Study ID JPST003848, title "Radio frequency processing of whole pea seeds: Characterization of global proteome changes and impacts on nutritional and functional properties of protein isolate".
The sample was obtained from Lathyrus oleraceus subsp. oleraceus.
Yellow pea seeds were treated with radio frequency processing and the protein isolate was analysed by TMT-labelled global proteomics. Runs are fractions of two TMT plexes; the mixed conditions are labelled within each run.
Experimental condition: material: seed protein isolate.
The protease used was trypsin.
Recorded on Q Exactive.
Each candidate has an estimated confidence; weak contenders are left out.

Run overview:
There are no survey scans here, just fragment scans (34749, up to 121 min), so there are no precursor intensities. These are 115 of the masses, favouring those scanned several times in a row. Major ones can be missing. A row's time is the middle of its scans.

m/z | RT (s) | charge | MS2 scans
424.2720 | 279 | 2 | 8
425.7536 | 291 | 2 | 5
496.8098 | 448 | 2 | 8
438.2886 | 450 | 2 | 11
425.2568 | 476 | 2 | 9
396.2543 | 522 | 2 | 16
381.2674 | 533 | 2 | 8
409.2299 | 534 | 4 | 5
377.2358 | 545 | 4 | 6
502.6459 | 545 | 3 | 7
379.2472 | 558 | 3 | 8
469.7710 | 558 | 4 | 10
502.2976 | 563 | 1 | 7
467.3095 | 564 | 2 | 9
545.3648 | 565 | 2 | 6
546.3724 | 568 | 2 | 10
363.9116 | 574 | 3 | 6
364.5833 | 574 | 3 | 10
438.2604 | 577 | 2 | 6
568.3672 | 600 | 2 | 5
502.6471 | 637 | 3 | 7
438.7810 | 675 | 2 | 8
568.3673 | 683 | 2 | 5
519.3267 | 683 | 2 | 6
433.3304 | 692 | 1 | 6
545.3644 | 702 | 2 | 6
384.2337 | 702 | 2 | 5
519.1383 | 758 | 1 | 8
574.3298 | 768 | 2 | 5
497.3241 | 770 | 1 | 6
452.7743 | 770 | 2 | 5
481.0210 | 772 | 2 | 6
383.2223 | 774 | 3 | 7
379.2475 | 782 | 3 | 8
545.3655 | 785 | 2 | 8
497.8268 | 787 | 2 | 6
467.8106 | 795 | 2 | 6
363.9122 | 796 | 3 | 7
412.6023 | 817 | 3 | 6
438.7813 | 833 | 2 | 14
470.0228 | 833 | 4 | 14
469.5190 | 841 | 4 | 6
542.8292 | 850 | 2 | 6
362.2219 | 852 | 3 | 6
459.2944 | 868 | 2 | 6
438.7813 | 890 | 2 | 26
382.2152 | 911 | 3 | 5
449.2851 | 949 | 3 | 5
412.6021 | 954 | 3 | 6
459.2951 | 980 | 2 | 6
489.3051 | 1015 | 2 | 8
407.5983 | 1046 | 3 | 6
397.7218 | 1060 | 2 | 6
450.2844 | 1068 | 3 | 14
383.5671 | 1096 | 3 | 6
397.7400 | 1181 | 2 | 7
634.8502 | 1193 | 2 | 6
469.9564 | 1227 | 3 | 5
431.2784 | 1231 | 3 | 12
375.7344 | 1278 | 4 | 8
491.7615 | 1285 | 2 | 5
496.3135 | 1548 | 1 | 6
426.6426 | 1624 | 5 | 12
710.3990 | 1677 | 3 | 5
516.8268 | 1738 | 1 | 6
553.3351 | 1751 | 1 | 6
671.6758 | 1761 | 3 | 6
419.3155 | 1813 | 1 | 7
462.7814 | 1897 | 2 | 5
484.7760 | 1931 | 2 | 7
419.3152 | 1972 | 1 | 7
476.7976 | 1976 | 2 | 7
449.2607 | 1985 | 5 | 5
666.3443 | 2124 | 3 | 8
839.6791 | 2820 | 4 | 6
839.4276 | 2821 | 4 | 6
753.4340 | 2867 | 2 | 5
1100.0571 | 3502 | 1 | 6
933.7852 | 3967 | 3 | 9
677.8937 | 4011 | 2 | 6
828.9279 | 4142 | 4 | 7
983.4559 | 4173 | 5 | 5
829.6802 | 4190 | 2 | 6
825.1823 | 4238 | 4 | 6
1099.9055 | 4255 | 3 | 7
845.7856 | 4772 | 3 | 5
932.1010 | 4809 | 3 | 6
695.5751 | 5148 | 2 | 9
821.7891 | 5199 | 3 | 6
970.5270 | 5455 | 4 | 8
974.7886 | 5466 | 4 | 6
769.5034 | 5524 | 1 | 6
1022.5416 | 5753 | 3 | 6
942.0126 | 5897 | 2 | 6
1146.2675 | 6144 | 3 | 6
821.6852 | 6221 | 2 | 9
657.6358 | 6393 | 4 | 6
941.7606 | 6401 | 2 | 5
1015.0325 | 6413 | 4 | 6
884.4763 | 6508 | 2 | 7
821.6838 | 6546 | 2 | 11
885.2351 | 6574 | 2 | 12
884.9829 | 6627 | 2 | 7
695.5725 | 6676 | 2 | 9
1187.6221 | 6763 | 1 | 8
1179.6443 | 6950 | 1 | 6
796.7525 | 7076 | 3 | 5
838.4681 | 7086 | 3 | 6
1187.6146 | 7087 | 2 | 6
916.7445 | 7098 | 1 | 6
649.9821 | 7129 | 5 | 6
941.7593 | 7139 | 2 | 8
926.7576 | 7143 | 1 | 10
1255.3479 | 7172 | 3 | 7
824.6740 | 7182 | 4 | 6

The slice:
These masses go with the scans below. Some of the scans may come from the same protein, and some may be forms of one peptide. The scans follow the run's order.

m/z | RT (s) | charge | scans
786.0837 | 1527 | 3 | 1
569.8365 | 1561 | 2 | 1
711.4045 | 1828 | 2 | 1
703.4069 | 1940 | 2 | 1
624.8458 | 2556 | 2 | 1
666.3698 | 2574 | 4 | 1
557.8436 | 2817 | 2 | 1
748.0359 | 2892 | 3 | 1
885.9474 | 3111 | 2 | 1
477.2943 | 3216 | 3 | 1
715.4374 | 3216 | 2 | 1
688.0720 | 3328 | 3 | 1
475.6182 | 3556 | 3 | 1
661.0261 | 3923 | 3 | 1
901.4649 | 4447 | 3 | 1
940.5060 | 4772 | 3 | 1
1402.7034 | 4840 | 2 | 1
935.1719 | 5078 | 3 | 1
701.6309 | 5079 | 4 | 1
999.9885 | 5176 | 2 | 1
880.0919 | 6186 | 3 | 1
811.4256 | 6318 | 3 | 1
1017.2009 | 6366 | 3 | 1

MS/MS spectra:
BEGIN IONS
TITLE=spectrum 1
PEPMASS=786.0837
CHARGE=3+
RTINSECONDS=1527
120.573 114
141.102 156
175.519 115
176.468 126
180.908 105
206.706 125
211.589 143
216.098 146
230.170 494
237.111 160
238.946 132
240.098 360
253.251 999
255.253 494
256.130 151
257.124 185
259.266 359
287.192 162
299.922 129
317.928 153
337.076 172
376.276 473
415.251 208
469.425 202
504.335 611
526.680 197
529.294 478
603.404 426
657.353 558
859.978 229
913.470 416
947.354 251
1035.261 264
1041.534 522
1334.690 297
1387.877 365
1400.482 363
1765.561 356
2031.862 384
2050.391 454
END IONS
Fragment annotation:
376.276,y1
504.335,y2
603.404,y3
287.192,b1
415.251,b2
529.294,b3
657.353,b4
913.470,b6
1041.534,b7
256.130,internal PAS
230.170,cleaved tag
Match: [TMT6plex]-GQNQQQQPASSQNQVQK[TMT6plex] - very high

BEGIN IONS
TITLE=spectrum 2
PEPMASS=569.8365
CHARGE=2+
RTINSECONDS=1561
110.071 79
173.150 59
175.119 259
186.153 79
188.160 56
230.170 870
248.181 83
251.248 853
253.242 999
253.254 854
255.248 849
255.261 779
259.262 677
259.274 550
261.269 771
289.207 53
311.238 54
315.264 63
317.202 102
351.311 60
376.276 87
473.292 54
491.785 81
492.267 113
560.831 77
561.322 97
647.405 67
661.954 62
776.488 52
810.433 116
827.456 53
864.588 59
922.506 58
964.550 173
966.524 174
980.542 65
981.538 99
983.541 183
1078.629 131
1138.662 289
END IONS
Fragment annotation: no assignments
Match: unidentified

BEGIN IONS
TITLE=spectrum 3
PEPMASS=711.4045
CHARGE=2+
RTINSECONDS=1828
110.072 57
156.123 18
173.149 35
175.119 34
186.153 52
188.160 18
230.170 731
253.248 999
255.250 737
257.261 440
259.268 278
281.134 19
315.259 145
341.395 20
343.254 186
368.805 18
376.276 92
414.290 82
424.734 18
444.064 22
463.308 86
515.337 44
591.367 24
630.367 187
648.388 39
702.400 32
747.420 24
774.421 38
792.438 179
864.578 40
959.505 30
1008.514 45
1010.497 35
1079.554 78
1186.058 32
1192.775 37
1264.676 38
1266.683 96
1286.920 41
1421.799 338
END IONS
Fragment annotation:
376.276,y1
463.308,y2
591.367,y3
648.388,y4
792.438,y6
1008.514,y8
1079.554,y9
343.254,b1
414.290,b2
515.337,b3
630.367,b4
774.421,b6
959.505,b8
315.259,a1
702.400,precursor-H2O^2
1421.799,precursor
230.170,cleaved tag
Match: [TMT6plex]-IATDGSGQSK[TMT6plex] - very high

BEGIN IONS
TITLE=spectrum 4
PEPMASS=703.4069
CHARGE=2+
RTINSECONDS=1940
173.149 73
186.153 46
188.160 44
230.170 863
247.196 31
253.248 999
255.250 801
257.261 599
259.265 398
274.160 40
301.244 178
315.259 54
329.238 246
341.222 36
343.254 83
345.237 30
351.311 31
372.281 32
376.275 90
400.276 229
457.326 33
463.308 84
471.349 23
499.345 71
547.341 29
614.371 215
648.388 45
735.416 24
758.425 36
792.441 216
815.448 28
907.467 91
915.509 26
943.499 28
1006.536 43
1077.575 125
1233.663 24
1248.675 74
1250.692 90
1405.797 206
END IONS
Fragment annotation:
376.275,y1
463.308,y2
648.388,y4
735.416,y5
792.441,y6
907.467,y7
1006.536,y8
1077.575,y9
329.238,b1
400.276,b2
499.345,b3
614.371,b4
758.425,b6
815.448,b7
943.499,b8
301.244,a1
372.281,a2
471.349,a3
915.509,a8
1405.797,precursor
230.170,cleaved tag
Match: [TMT6plex]-VAVDGSGQSK[TMT6plex] - very high

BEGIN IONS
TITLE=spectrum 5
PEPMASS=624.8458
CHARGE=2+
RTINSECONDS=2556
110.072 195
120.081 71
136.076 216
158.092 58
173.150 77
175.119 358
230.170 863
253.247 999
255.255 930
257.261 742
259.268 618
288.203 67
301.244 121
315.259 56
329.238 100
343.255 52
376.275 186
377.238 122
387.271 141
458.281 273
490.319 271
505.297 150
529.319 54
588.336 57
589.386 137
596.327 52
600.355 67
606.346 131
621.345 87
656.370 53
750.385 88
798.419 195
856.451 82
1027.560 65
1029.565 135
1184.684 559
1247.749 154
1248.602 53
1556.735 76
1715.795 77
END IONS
Fragment annotation:
175.119,y1
288.203,y2
387.271,y3
329.238,b1
529.319,b3
600.355,b4
158.092,y1-NH3
656.370,y6-CH4SO
856.451,y8-CH4SO
798.419,b6-CH4SO
301.244,a1
230.170,cleaved tag
Match: [TMT6plex]-VAEAM[Oxidation]DVLR - high

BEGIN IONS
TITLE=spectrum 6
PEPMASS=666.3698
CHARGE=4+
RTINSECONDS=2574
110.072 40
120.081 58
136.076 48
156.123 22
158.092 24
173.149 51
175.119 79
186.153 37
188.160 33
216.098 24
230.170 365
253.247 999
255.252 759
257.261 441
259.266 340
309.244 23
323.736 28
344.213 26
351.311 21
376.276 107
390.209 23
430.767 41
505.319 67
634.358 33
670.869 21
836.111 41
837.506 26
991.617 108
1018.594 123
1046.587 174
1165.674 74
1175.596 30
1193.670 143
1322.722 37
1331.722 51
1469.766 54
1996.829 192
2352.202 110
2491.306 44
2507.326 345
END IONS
Fragment annotation:
376.276,y1
505.319,y2
634.358,y3
991.617,y4
1322.722,y7
430.767,b4^2
1046.587,b6
1193.670,b7
670.869,b8^2
1469.766,b9
1018.594,a6
1331.722,precursor^2
120.081,imm. F
230.170,cleaved tag
Match: [TMT6plex]-SK[TMT6plex]GEGEFFESDK[TMT6plex]EEK[TMT6plex] - high

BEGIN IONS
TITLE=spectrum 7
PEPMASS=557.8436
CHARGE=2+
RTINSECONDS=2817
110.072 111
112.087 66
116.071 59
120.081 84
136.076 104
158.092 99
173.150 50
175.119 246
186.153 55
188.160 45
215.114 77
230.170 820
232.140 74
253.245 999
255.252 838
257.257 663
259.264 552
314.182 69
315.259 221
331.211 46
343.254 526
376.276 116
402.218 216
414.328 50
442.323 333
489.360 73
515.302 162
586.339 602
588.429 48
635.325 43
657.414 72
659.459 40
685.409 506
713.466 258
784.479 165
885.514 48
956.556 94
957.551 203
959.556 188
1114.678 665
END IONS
Fragment annotation:
175.119,y1
232.140,y2
331.211,y3
713.466,y7
402.218,b2
515.302,b3
586.339,b4
685.409,b5
784.479,b6
158.092,y1-NH3
215.114,y2-NH3
314.182,y3-NH3
657.414,a5
1114.678,precursor
112.087,imm. R-NH3
230.170,cleaved tag
Match: [TMT6plex]-GDLAVVVGR - very high

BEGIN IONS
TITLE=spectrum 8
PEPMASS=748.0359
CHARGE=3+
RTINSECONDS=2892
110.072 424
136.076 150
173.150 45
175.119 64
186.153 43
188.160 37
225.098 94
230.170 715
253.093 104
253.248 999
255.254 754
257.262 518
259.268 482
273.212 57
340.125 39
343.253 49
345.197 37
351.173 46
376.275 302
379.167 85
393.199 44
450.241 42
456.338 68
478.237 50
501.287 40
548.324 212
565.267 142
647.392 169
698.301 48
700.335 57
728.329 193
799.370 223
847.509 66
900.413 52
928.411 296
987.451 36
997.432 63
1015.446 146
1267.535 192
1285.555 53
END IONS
Fragment annotation:
376.275,y1
548.324,y3
647.392,y4
847.509,y6
379.167,b1
478.237,b2
565.267,b3
728.329,b4
799.370,b5
928.411,b6
1015.446,b7
1267.535,b9
698.301,b10^2
997.432,b7-H2O
351.173,a1
450.241,a2
700.335,a4
900.413,a6
987.451,a7
340.125,internal SHD
110.072,imm. H
136.076,imm. Y
230.170,cleaved tag
Match: [+229.1629]-C[+45.9877]VSYAESHDQSIVGDK[+229.1629] - high

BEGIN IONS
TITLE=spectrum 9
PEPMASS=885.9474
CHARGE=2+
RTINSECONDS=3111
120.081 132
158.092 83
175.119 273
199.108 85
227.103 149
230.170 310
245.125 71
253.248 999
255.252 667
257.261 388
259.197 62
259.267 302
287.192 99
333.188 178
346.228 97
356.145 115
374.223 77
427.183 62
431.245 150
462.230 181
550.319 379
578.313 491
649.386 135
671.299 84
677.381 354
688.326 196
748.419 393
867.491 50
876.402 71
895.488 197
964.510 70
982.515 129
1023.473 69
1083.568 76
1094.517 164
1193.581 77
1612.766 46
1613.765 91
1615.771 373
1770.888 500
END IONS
Fragment annotation:
175.119,y1
333.188,y3
462.230,y4
688.326,y6
876.402,y8
1023.473,y9
1094.517,y10
1193.581,y11
287.192,b1
374.223,b2
431.245,b3
578.313,b4
677.381,b5
748.419,b6
895.488,b7
982.515,b8
1083.568,b9
158.092,y1-NH3
245.125,y2-NH3
671.299,y6-NH3
964.510,b8-H2O
259.197,a1
346.228,a2
550.319,a4
649.386,a5
867.491,a7
1770.888,precursor
199.108,internal TP
227.103,internal PE
356.145,internal PEE
427.183,internal PEEA
120.081,imm. F
230.170,cleaved tag
Match: [TMT6plex]-GSGFVAFSTPEEASR - very high

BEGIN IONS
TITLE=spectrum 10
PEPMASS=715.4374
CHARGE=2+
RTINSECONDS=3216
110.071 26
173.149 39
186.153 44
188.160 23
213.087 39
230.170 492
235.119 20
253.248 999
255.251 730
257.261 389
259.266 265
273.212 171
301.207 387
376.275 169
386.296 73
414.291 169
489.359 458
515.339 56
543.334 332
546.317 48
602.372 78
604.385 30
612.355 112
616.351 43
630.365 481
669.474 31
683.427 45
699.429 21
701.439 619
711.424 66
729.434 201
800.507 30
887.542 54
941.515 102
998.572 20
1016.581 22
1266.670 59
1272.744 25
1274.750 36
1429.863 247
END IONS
Fragment annotation:
376.275,y1
489.359,y2
604.385,y3
701.439,y4
800.507,y5
887.542,y6
1016.581,y7
301.207,b1
414.291,b2
543.334,b3
630.365,b4
729.434,b5
941.515,b7
683.427,y4-H2O
998.572,y7-H2O
612.355,b4-H2O
711.424,b5-H2O
273.212,a1
386.296,a2
515.339,a3
602.372,a4
1429.863,precursor
213.087,internal PD
230.170,cleaved tag
Match: [TMT6plex]-AIESVPDLK[TMT6plex] - very high

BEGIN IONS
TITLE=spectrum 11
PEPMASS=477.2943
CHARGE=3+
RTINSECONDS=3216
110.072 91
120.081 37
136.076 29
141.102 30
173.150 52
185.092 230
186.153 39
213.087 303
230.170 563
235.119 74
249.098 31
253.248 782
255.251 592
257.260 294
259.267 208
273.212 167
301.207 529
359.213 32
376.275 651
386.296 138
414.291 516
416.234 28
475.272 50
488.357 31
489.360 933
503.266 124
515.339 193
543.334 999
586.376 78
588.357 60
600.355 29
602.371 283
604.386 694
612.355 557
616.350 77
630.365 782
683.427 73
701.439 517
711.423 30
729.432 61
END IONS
Same neutral mass as scan 10, in a different charge state and at about the same time. Shared peaks include that scan's b2, b3, b4, b5, y1, y2, y3 and y4.
Fragment annotation:
376.275,y1
489.360,y2
604.386,y3
701.439,y4
301.207,b1
414.291,b2
543.334,b3
630.365,b4
729.432,b5
586.376,y3-H2O
683.427,y4-H2O
612.355,b4-H2O
711.423,b5-H2O
273.212,a1
386.296,a2
515.339,a3
602.371,a4
185.092,internal PD-CO
213.087,internal PD
230.170,cleaved tag
Match: [TMT6plex]-AIESVPDLK[TMT6plex] - very high

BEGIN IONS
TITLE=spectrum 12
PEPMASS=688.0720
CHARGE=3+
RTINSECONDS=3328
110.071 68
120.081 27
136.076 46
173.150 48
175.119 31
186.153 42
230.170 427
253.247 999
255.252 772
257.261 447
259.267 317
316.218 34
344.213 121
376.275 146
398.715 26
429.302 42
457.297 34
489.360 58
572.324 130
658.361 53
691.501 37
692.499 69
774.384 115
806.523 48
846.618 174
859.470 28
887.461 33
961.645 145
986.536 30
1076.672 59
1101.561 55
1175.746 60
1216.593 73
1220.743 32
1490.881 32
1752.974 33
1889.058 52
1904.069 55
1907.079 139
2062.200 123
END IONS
Fragment annotation:
376.275,y1
489.360,y2
846.618,y3
961.645,y4
1076.672,y5
1175.746,y6
1490.881,y9
344.213,b1
457.297,b2
572.324,b3
774.384,b5
887.461,b6
986.536,b7
1101.561,b8
1216.593,b9
316.218,a1
429.302,a2
859.470,a6
2062.200,precursor
230.170,cleaved tag
Match: [TMT6plex]-NLDDSIVDDK[TMT6plex]LK[TMT6plex] - very high

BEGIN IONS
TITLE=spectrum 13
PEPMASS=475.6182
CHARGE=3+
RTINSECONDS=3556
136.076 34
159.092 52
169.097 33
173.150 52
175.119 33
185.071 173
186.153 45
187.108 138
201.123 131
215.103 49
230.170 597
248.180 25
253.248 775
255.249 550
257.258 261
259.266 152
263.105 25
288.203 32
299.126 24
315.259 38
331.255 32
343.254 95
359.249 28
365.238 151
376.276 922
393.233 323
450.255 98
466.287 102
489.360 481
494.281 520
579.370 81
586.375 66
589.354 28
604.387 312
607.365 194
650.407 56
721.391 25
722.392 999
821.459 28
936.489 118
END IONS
Fragment annotation:
376.276,y1
489.360,y2
604.387,y3
466.287,y6^2
393.233,b1
494.281,b2
607.365,b3
722.392,b4
821.459,b5
936.489,b6
359.249,y1-NH3
586.375,y3-H2O
589.354,b3-H2O
365.238,a1
579.370,a3
187.108,internal DV-CO
215.103,internal DV
136.076,imm. Y
230.170,cleaved tag
Match: [TMT6plex]-YTLDVDLK[TMT6plex] - very high

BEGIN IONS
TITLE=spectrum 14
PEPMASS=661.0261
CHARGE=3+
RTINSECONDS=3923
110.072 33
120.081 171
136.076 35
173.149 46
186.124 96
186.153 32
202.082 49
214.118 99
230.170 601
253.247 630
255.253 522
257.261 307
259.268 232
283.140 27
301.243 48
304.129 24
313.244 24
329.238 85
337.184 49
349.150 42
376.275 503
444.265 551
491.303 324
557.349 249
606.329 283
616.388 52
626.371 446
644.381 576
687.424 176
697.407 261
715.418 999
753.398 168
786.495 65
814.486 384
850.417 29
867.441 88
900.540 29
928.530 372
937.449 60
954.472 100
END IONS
Fragment annotation:
376.275,y1
491.303,y2
606.329,y3
753.398,y4
867.441,y5
954.472,y6
329.238,b1
444.265,b2
557.349,b3
644.381,b4
715.418,b5
814.486,b6
928.530,b7
850.417,y5-NH3
937.449,y6-NH3
626.371,b4-H2O
697.407,b5-H2O
301.243,a1
616.388,a4
687.424,a5
786.495,a6
900.540,a7
186.124,internal VN-CO
202.082,internal SN
214.118,internal VN
349.150,internal SNF
120.081,imm. F
230.170,cleaved tag
Match: [TMT6plex]-VDISAVNVSNFDDK[TMT6plex] - very high

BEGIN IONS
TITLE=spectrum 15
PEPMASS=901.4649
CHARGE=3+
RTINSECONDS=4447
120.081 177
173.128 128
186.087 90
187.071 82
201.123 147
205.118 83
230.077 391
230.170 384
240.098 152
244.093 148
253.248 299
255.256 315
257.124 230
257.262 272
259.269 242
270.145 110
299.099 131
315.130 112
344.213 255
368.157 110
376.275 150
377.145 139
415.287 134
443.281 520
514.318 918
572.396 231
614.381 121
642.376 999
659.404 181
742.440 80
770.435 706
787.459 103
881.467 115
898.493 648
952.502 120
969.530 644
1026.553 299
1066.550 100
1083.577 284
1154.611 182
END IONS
Fragment annotation:
205.118,y2
344.213,b1
443.281,b2
514.318,b3
642.376,b4
770.435,b5
898.493,b6
969.530,b7
1026.553,b8
1083.577,b9
1154.611,b10
881.467,b6-NH3
952.502,b7-NH3
1066.550,b9-NH3
415.287,a2
614.381,a4
742.440,a5
173.128,internal LS-CO
186.087,internal AGG
187.071,internal AD
201.123,internal LS
230.077,internal ND
244.093,internal DQ
257.124,internal QQ
315.130,internal ADQ
230.170,cleaved tag
Match: [TMT6plex]-NVAQQQAGGAADQLSSLSLNDSLVS - high

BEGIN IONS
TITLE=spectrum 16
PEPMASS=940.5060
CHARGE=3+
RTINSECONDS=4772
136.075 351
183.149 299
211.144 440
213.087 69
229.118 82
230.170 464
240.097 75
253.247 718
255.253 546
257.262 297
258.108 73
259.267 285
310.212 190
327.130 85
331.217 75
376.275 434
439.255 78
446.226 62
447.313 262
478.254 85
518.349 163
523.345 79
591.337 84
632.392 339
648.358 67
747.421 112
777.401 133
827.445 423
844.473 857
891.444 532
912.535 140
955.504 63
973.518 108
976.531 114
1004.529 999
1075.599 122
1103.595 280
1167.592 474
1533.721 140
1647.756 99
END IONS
Fragment annotation:
376.275,y1
447.313,y2
518.349,y3
632.392,y4
747.421,y5
844.473,y6
973.518,y7
331.217,b1
478.254,b2
591.337,b3
648.358,b4
777.401,b5
891.444,b6
1004.529,b7
1167.592,b8
827.445,y6-NH3
955.504,y7-H2O
1103.595,b8-CH4SO
976.531,a7
183.149,internal PL-CO
211.144,internal PL
213.087,internal PD
229.118,internal VE
240.097,internal EQ-H2O
258.108,internal EQ
310.212,internal PLV
327.130,internal PDN
439.255,internal PLVE
136.075,imm. Y
230.170,cleaved tag
Match: [TMT6plex]-TM[Oxidation]LGENLYPLVEQLEPDNAAK[TMT6plex] - very high

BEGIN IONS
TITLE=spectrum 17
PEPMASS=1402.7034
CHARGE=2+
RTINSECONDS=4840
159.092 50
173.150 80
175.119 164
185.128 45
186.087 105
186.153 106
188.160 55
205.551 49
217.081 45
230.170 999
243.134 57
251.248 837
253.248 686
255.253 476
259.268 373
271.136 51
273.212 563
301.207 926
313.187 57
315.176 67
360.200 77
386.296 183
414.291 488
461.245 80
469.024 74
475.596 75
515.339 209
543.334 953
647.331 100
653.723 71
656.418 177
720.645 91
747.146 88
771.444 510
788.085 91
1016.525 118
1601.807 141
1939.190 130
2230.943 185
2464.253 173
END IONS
Fragment annotation:
175.119,y1
360.200,y3
461.245,y4
647.331,y5
1016.525,y9
1601.807,y15
301.207,b1
414.291,b2
543.334,b3
656.418,b4
771.444,b5
273.212,a1
386.296,a2
515.339,a3
185.128,internal AL
186.087,internal GQ
217.081,internal DT
243.134,internal IE
313.187,internal IQA
159.092,imm. W
230.170,cleaved tag
Match: [TMT6plex]-AIELDTESDGSEIQAALGQWTGQR - high

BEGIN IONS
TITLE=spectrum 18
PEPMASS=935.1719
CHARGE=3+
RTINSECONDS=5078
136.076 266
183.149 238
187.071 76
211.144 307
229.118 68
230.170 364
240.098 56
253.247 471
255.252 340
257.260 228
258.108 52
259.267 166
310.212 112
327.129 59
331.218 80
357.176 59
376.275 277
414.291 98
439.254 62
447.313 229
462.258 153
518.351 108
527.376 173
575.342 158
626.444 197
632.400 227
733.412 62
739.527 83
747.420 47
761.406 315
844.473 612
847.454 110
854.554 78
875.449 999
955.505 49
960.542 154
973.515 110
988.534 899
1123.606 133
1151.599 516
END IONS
Relative to scan 16, this peptide measures about 16.00 Da lighter. Recurring here: scan 16's b1, y1, y2, y3, y5, y6 and y7. Moved by the same mass: scan 16's b2 to 462.258, b3 to 575.342, b5 to 761.406, b6 to 875.449, b7 to 988.534.
Fragment annotation:
376.275,y1
447.313,y2
518.351,y3
747.420,y5
844.473,y6
973.515,y7
331.218,b1
462.258,b2
575.342,b3
761.406,b5
875.449,b6
988.534,b7
1151.599,b8
955.505,y7-H2O
733.412,a5
847.454,a6
960.542,a7
1123.606,a8
183.149,internal PL-CO
187.071,internal GE
211.144,internal PL
229.118,internal VE
240.098,internal EQ-H2O
258.108,internal EQ
310.212,internal PLV
327.129,internal PDN
357.176,internal ENL
439.254,internal PLVE
136.076,imm. Y
230.170,cleaved tag
Match: [TMT6plex]-TMLGENLYPLVEQLEPDNAAK[TMT6plex] - very high

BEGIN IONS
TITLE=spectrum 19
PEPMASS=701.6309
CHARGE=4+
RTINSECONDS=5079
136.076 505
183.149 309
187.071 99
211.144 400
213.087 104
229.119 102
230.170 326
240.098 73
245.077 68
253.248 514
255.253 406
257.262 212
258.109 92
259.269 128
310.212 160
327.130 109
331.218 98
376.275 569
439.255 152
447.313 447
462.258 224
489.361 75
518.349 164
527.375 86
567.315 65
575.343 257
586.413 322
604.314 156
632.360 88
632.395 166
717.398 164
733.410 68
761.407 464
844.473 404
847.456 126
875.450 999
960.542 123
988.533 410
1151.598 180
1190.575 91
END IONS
Same neutral mass as scan 18, in a different charge state and at about the same time. Recurring here: scan 18's b5, b6, b7, b8, y1, y2, y3 and y6.
Fragment annotation:
376.275,y1
447.313,y2
518.349,y3
632.395,y4
844.473,y6
331.218,b1
462.258,b2
575.343,b3
632.360,b4
761.407,b5
875.450,b6
988.533,b7
1151.598,b8
733.410,a5
847.456,a6
960.542,a7
183.149,internal PL-CO
187.071,internal GE
211.144,internal PL
213.087,internal PD
229.119,internal VE
240.098,internal EQ-H2O
258.109,internal EQ
310.212,internal PLV
327.130,internal PDN
439.255,internal PLVE
567.315,internal PLVEQ
136.076,imm. Y
230.170,cleaved tag
Match: [TMT6plex]-TMLGENLYPLVEQLEPDNAAK[TMT6plex] - very high

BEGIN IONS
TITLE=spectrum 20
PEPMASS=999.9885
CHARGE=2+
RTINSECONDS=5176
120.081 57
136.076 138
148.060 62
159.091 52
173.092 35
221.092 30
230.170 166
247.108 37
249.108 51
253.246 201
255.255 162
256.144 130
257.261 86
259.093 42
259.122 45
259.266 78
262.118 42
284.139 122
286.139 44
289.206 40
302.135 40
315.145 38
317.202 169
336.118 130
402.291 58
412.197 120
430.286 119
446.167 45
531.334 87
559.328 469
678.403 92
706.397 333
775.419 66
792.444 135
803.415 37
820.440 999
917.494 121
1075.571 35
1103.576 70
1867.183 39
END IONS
Fragment annotation:
148.060,y1
249.108,y2
317.202,b1
430.286,b2
559.328,b3
706.397,b4
820.440,b5
917.494,b6
1103.576,b7
302.135,y3-H2O
803.415,b5-NH3
289.206,a1
402.291,a2
531.334,a3
678.403,a4
792.444,a5
1075.571,a7
173.092,internal AT
221.092,internal YG
256.144,internal PW-CO
262.118,internal FN
284.139,internal PW
286.139,internal GDL
315.145,internal WQ
336.118,internal YGD
412.197,internal PWQ
120.081,imm. F
136.076,imm. Y
159.091,imm. W
230.170,cleaved tag
Match: [TMT6plex]-SIEFNPWQYGDLATE - very high

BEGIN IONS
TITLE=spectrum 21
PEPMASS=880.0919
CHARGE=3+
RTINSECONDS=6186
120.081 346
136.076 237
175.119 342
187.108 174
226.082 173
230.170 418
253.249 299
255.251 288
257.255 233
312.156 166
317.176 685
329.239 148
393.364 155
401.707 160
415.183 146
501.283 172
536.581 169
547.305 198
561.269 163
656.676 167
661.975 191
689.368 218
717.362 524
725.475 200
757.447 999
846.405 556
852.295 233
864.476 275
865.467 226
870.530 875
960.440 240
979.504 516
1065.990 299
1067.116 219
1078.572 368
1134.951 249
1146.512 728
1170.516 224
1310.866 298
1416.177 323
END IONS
Fragment annotation:
175.119,y1
547.305,y5
864.476,y8
979.504,y9
1078.572,y10
329.239,b1
501.283,b3
717.362,b5
846.405,b6
960.440,b7
1146.512,b9
689.368,a5
415.183,internal ADVE
120.081,imm. F
230.170,cleaved tag
Match: [TMT6plex]-VDGSEENADVEWVDAFVGAIMR - very high

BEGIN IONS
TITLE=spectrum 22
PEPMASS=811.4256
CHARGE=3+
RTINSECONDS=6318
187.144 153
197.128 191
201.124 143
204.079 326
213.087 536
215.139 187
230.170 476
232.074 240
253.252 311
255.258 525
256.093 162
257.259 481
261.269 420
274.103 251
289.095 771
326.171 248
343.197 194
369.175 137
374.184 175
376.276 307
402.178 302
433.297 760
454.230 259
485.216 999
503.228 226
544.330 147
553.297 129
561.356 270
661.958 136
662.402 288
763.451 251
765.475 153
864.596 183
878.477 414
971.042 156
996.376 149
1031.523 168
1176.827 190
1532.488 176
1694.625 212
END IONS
Fragment annotation: no assignments
Match: unassigned

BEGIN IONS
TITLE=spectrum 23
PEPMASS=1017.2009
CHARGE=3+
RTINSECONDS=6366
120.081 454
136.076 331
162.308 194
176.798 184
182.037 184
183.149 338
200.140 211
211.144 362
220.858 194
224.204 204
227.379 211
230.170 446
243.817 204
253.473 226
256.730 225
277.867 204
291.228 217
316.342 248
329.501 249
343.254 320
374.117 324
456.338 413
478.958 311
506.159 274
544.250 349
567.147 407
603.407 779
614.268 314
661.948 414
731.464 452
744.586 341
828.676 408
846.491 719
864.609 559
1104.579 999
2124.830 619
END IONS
Fragment annotation:
343.254,b1
456.338,b2
603.407,b3
731.464,b4
846.491,b5
1104.579,b7
374.117,internal DEE
544.250,internal PAFNN
120.081,imm. F
136.076,imm. Y
230.170,cleaved tag
Match: [TMT6plex]-ILFQDEEAVAYGDPLIAVSPAFNNIN - low

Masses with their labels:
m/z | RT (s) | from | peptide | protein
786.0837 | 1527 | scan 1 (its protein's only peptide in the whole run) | [TMT6plex]-GQNQQQQPASSQNQVQK[TMT6plex] | Protein kinase domain-containing protein (A0A9D5BBJ6) (rests on one peptide)
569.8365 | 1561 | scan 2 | unassigned | -
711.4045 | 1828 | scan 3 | [TMT6plex]-IATDGSGQSK[TMT6plex] | a variant or close relative of Polyadenylate-binding protein (A0A9D4VN47)
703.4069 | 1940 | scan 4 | [TMT6plex]-VAVDGSGQSK[TMT6plex] | Polyadenylate-binding protein (A0A9D4VN47)
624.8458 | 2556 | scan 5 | [TMT6plex]-VAEAM[Oxidation]DVLR | Polyadenylate-binding protein (A0A9D4VN47)
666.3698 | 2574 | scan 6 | [TMT6plex]-SK[TMT6plex]GEGEFFESDK[TMT6plex]EEK[TMT6plex] | 60S ribosomal protein L6-3 (A0A9D4VIN0)
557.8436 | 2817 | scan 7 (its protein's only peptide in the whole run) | [TMT6plex]-GDLAVVVGR | ndpk (rests on one peptide)
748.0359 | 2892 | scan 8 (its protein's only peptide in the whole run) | [+229.1629]-C[+45.9877]VSYAESHDQSIVGDK[+229.1629] | SBEII (rests on one peptide)
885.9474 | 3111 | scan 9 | [TMT6plex]-GSGFVAFSTPEEASR | Polyadenylate-binding protein (A0A9D4VN47)
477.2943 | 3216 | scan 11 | [TMT6plex]-AIESVPDLK[TMT6plex] | 60S ribosomal protein L6-3 (A0A9D4VIN0)
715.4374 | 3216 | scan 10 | [TMT6plex]-AIESVPDLK[TMT6plex] | 60S ribosomal protein L6-3 (A0A9D4VIN0)
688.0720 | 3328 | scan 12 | [TMT6plex]-NLDDSIVDDK[TMT6plex]LK[TMT6plex] | Polyadenylate-binding protein (A0A9D4VN47)
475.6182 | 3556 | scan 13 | [TMT6plex]-YTLDVDLK[TMT6plex] | RPL27
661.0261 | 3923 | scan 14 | [TMT6plex]-VDISAVNVSNFDDK[TMT6plex] | 60S ribosomal protein L6-3 (A0A9D4VIN0)
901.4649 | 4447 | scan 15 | [TMT6plex]-NVAQQQAGGAADQLSSLSLNDSLVS | Polyadenylate-binding protein (A0A9D4VN47)
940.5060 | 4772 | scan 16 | [TMT6plex]-TM[Oxidation]LGENLYPLVEQLEPDNAAK[TMT6plex] | Polyadenylate-binding protein (A0A9D4VN47)
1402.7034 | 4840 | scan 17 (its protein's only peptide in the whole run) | [TMT6plex]-AIELDTESDGSEIQAALGQWTGQR | Glutaredoxin (A0A9D4Y0H7) (rests on one peptide)
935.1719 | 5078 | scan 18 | [TMT6plex]-TMLGENLYPLVEQLEPDNAAK[TMT6plex] | Polyadenylate-binding protein (A0A9D4VN47)
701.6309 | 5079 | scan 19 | [TMT6plex]-TMLGENLYPLVEQLEPDNAAK[TMT6plex] | Polyadenylate-binding protein (A0A9D4VN47)
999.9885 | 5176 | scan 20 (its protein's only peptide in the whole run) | [TMT6plex]-SIEFNPWQYGDLATE | Oxysterol-binding protein- protein 3C (A0A9D4VV22) (rests on one peptide)
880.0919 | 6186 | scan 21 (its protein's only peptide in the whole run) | [TMT6plex]-VDGSEENADVEWVDAFVGAIMR | Uncharacterized protein (A0A9D4W2M3) (rests on one peptide)
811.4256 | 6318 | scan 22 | unassigned | -
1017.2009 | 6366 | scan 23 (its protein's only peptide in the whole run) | [TMT6plex]-ILFQDEEAVAYGDPLIAVSPAFNNIN (uncertain) | Lipoyl-binding domain-containing protein (A0A9D5B838), if the peptide is right (rests on one peptide)

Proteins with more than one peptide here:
- Scans 3, 4, 5, 9, 12, 15, 16, 18 and 19: 7 peptides of Polyadenylate-binding protein (KIW84_073253, A0A9D4VN47) or of its close relatives.
- Scans 6, 10, 11 and 14: 3 peptides of 60S ribosomal protein L6-3 (KIW84_071380, A0A9D4VIN0). These scans cover residues 146-159, 170-184 and 205-213 of its 233 residues.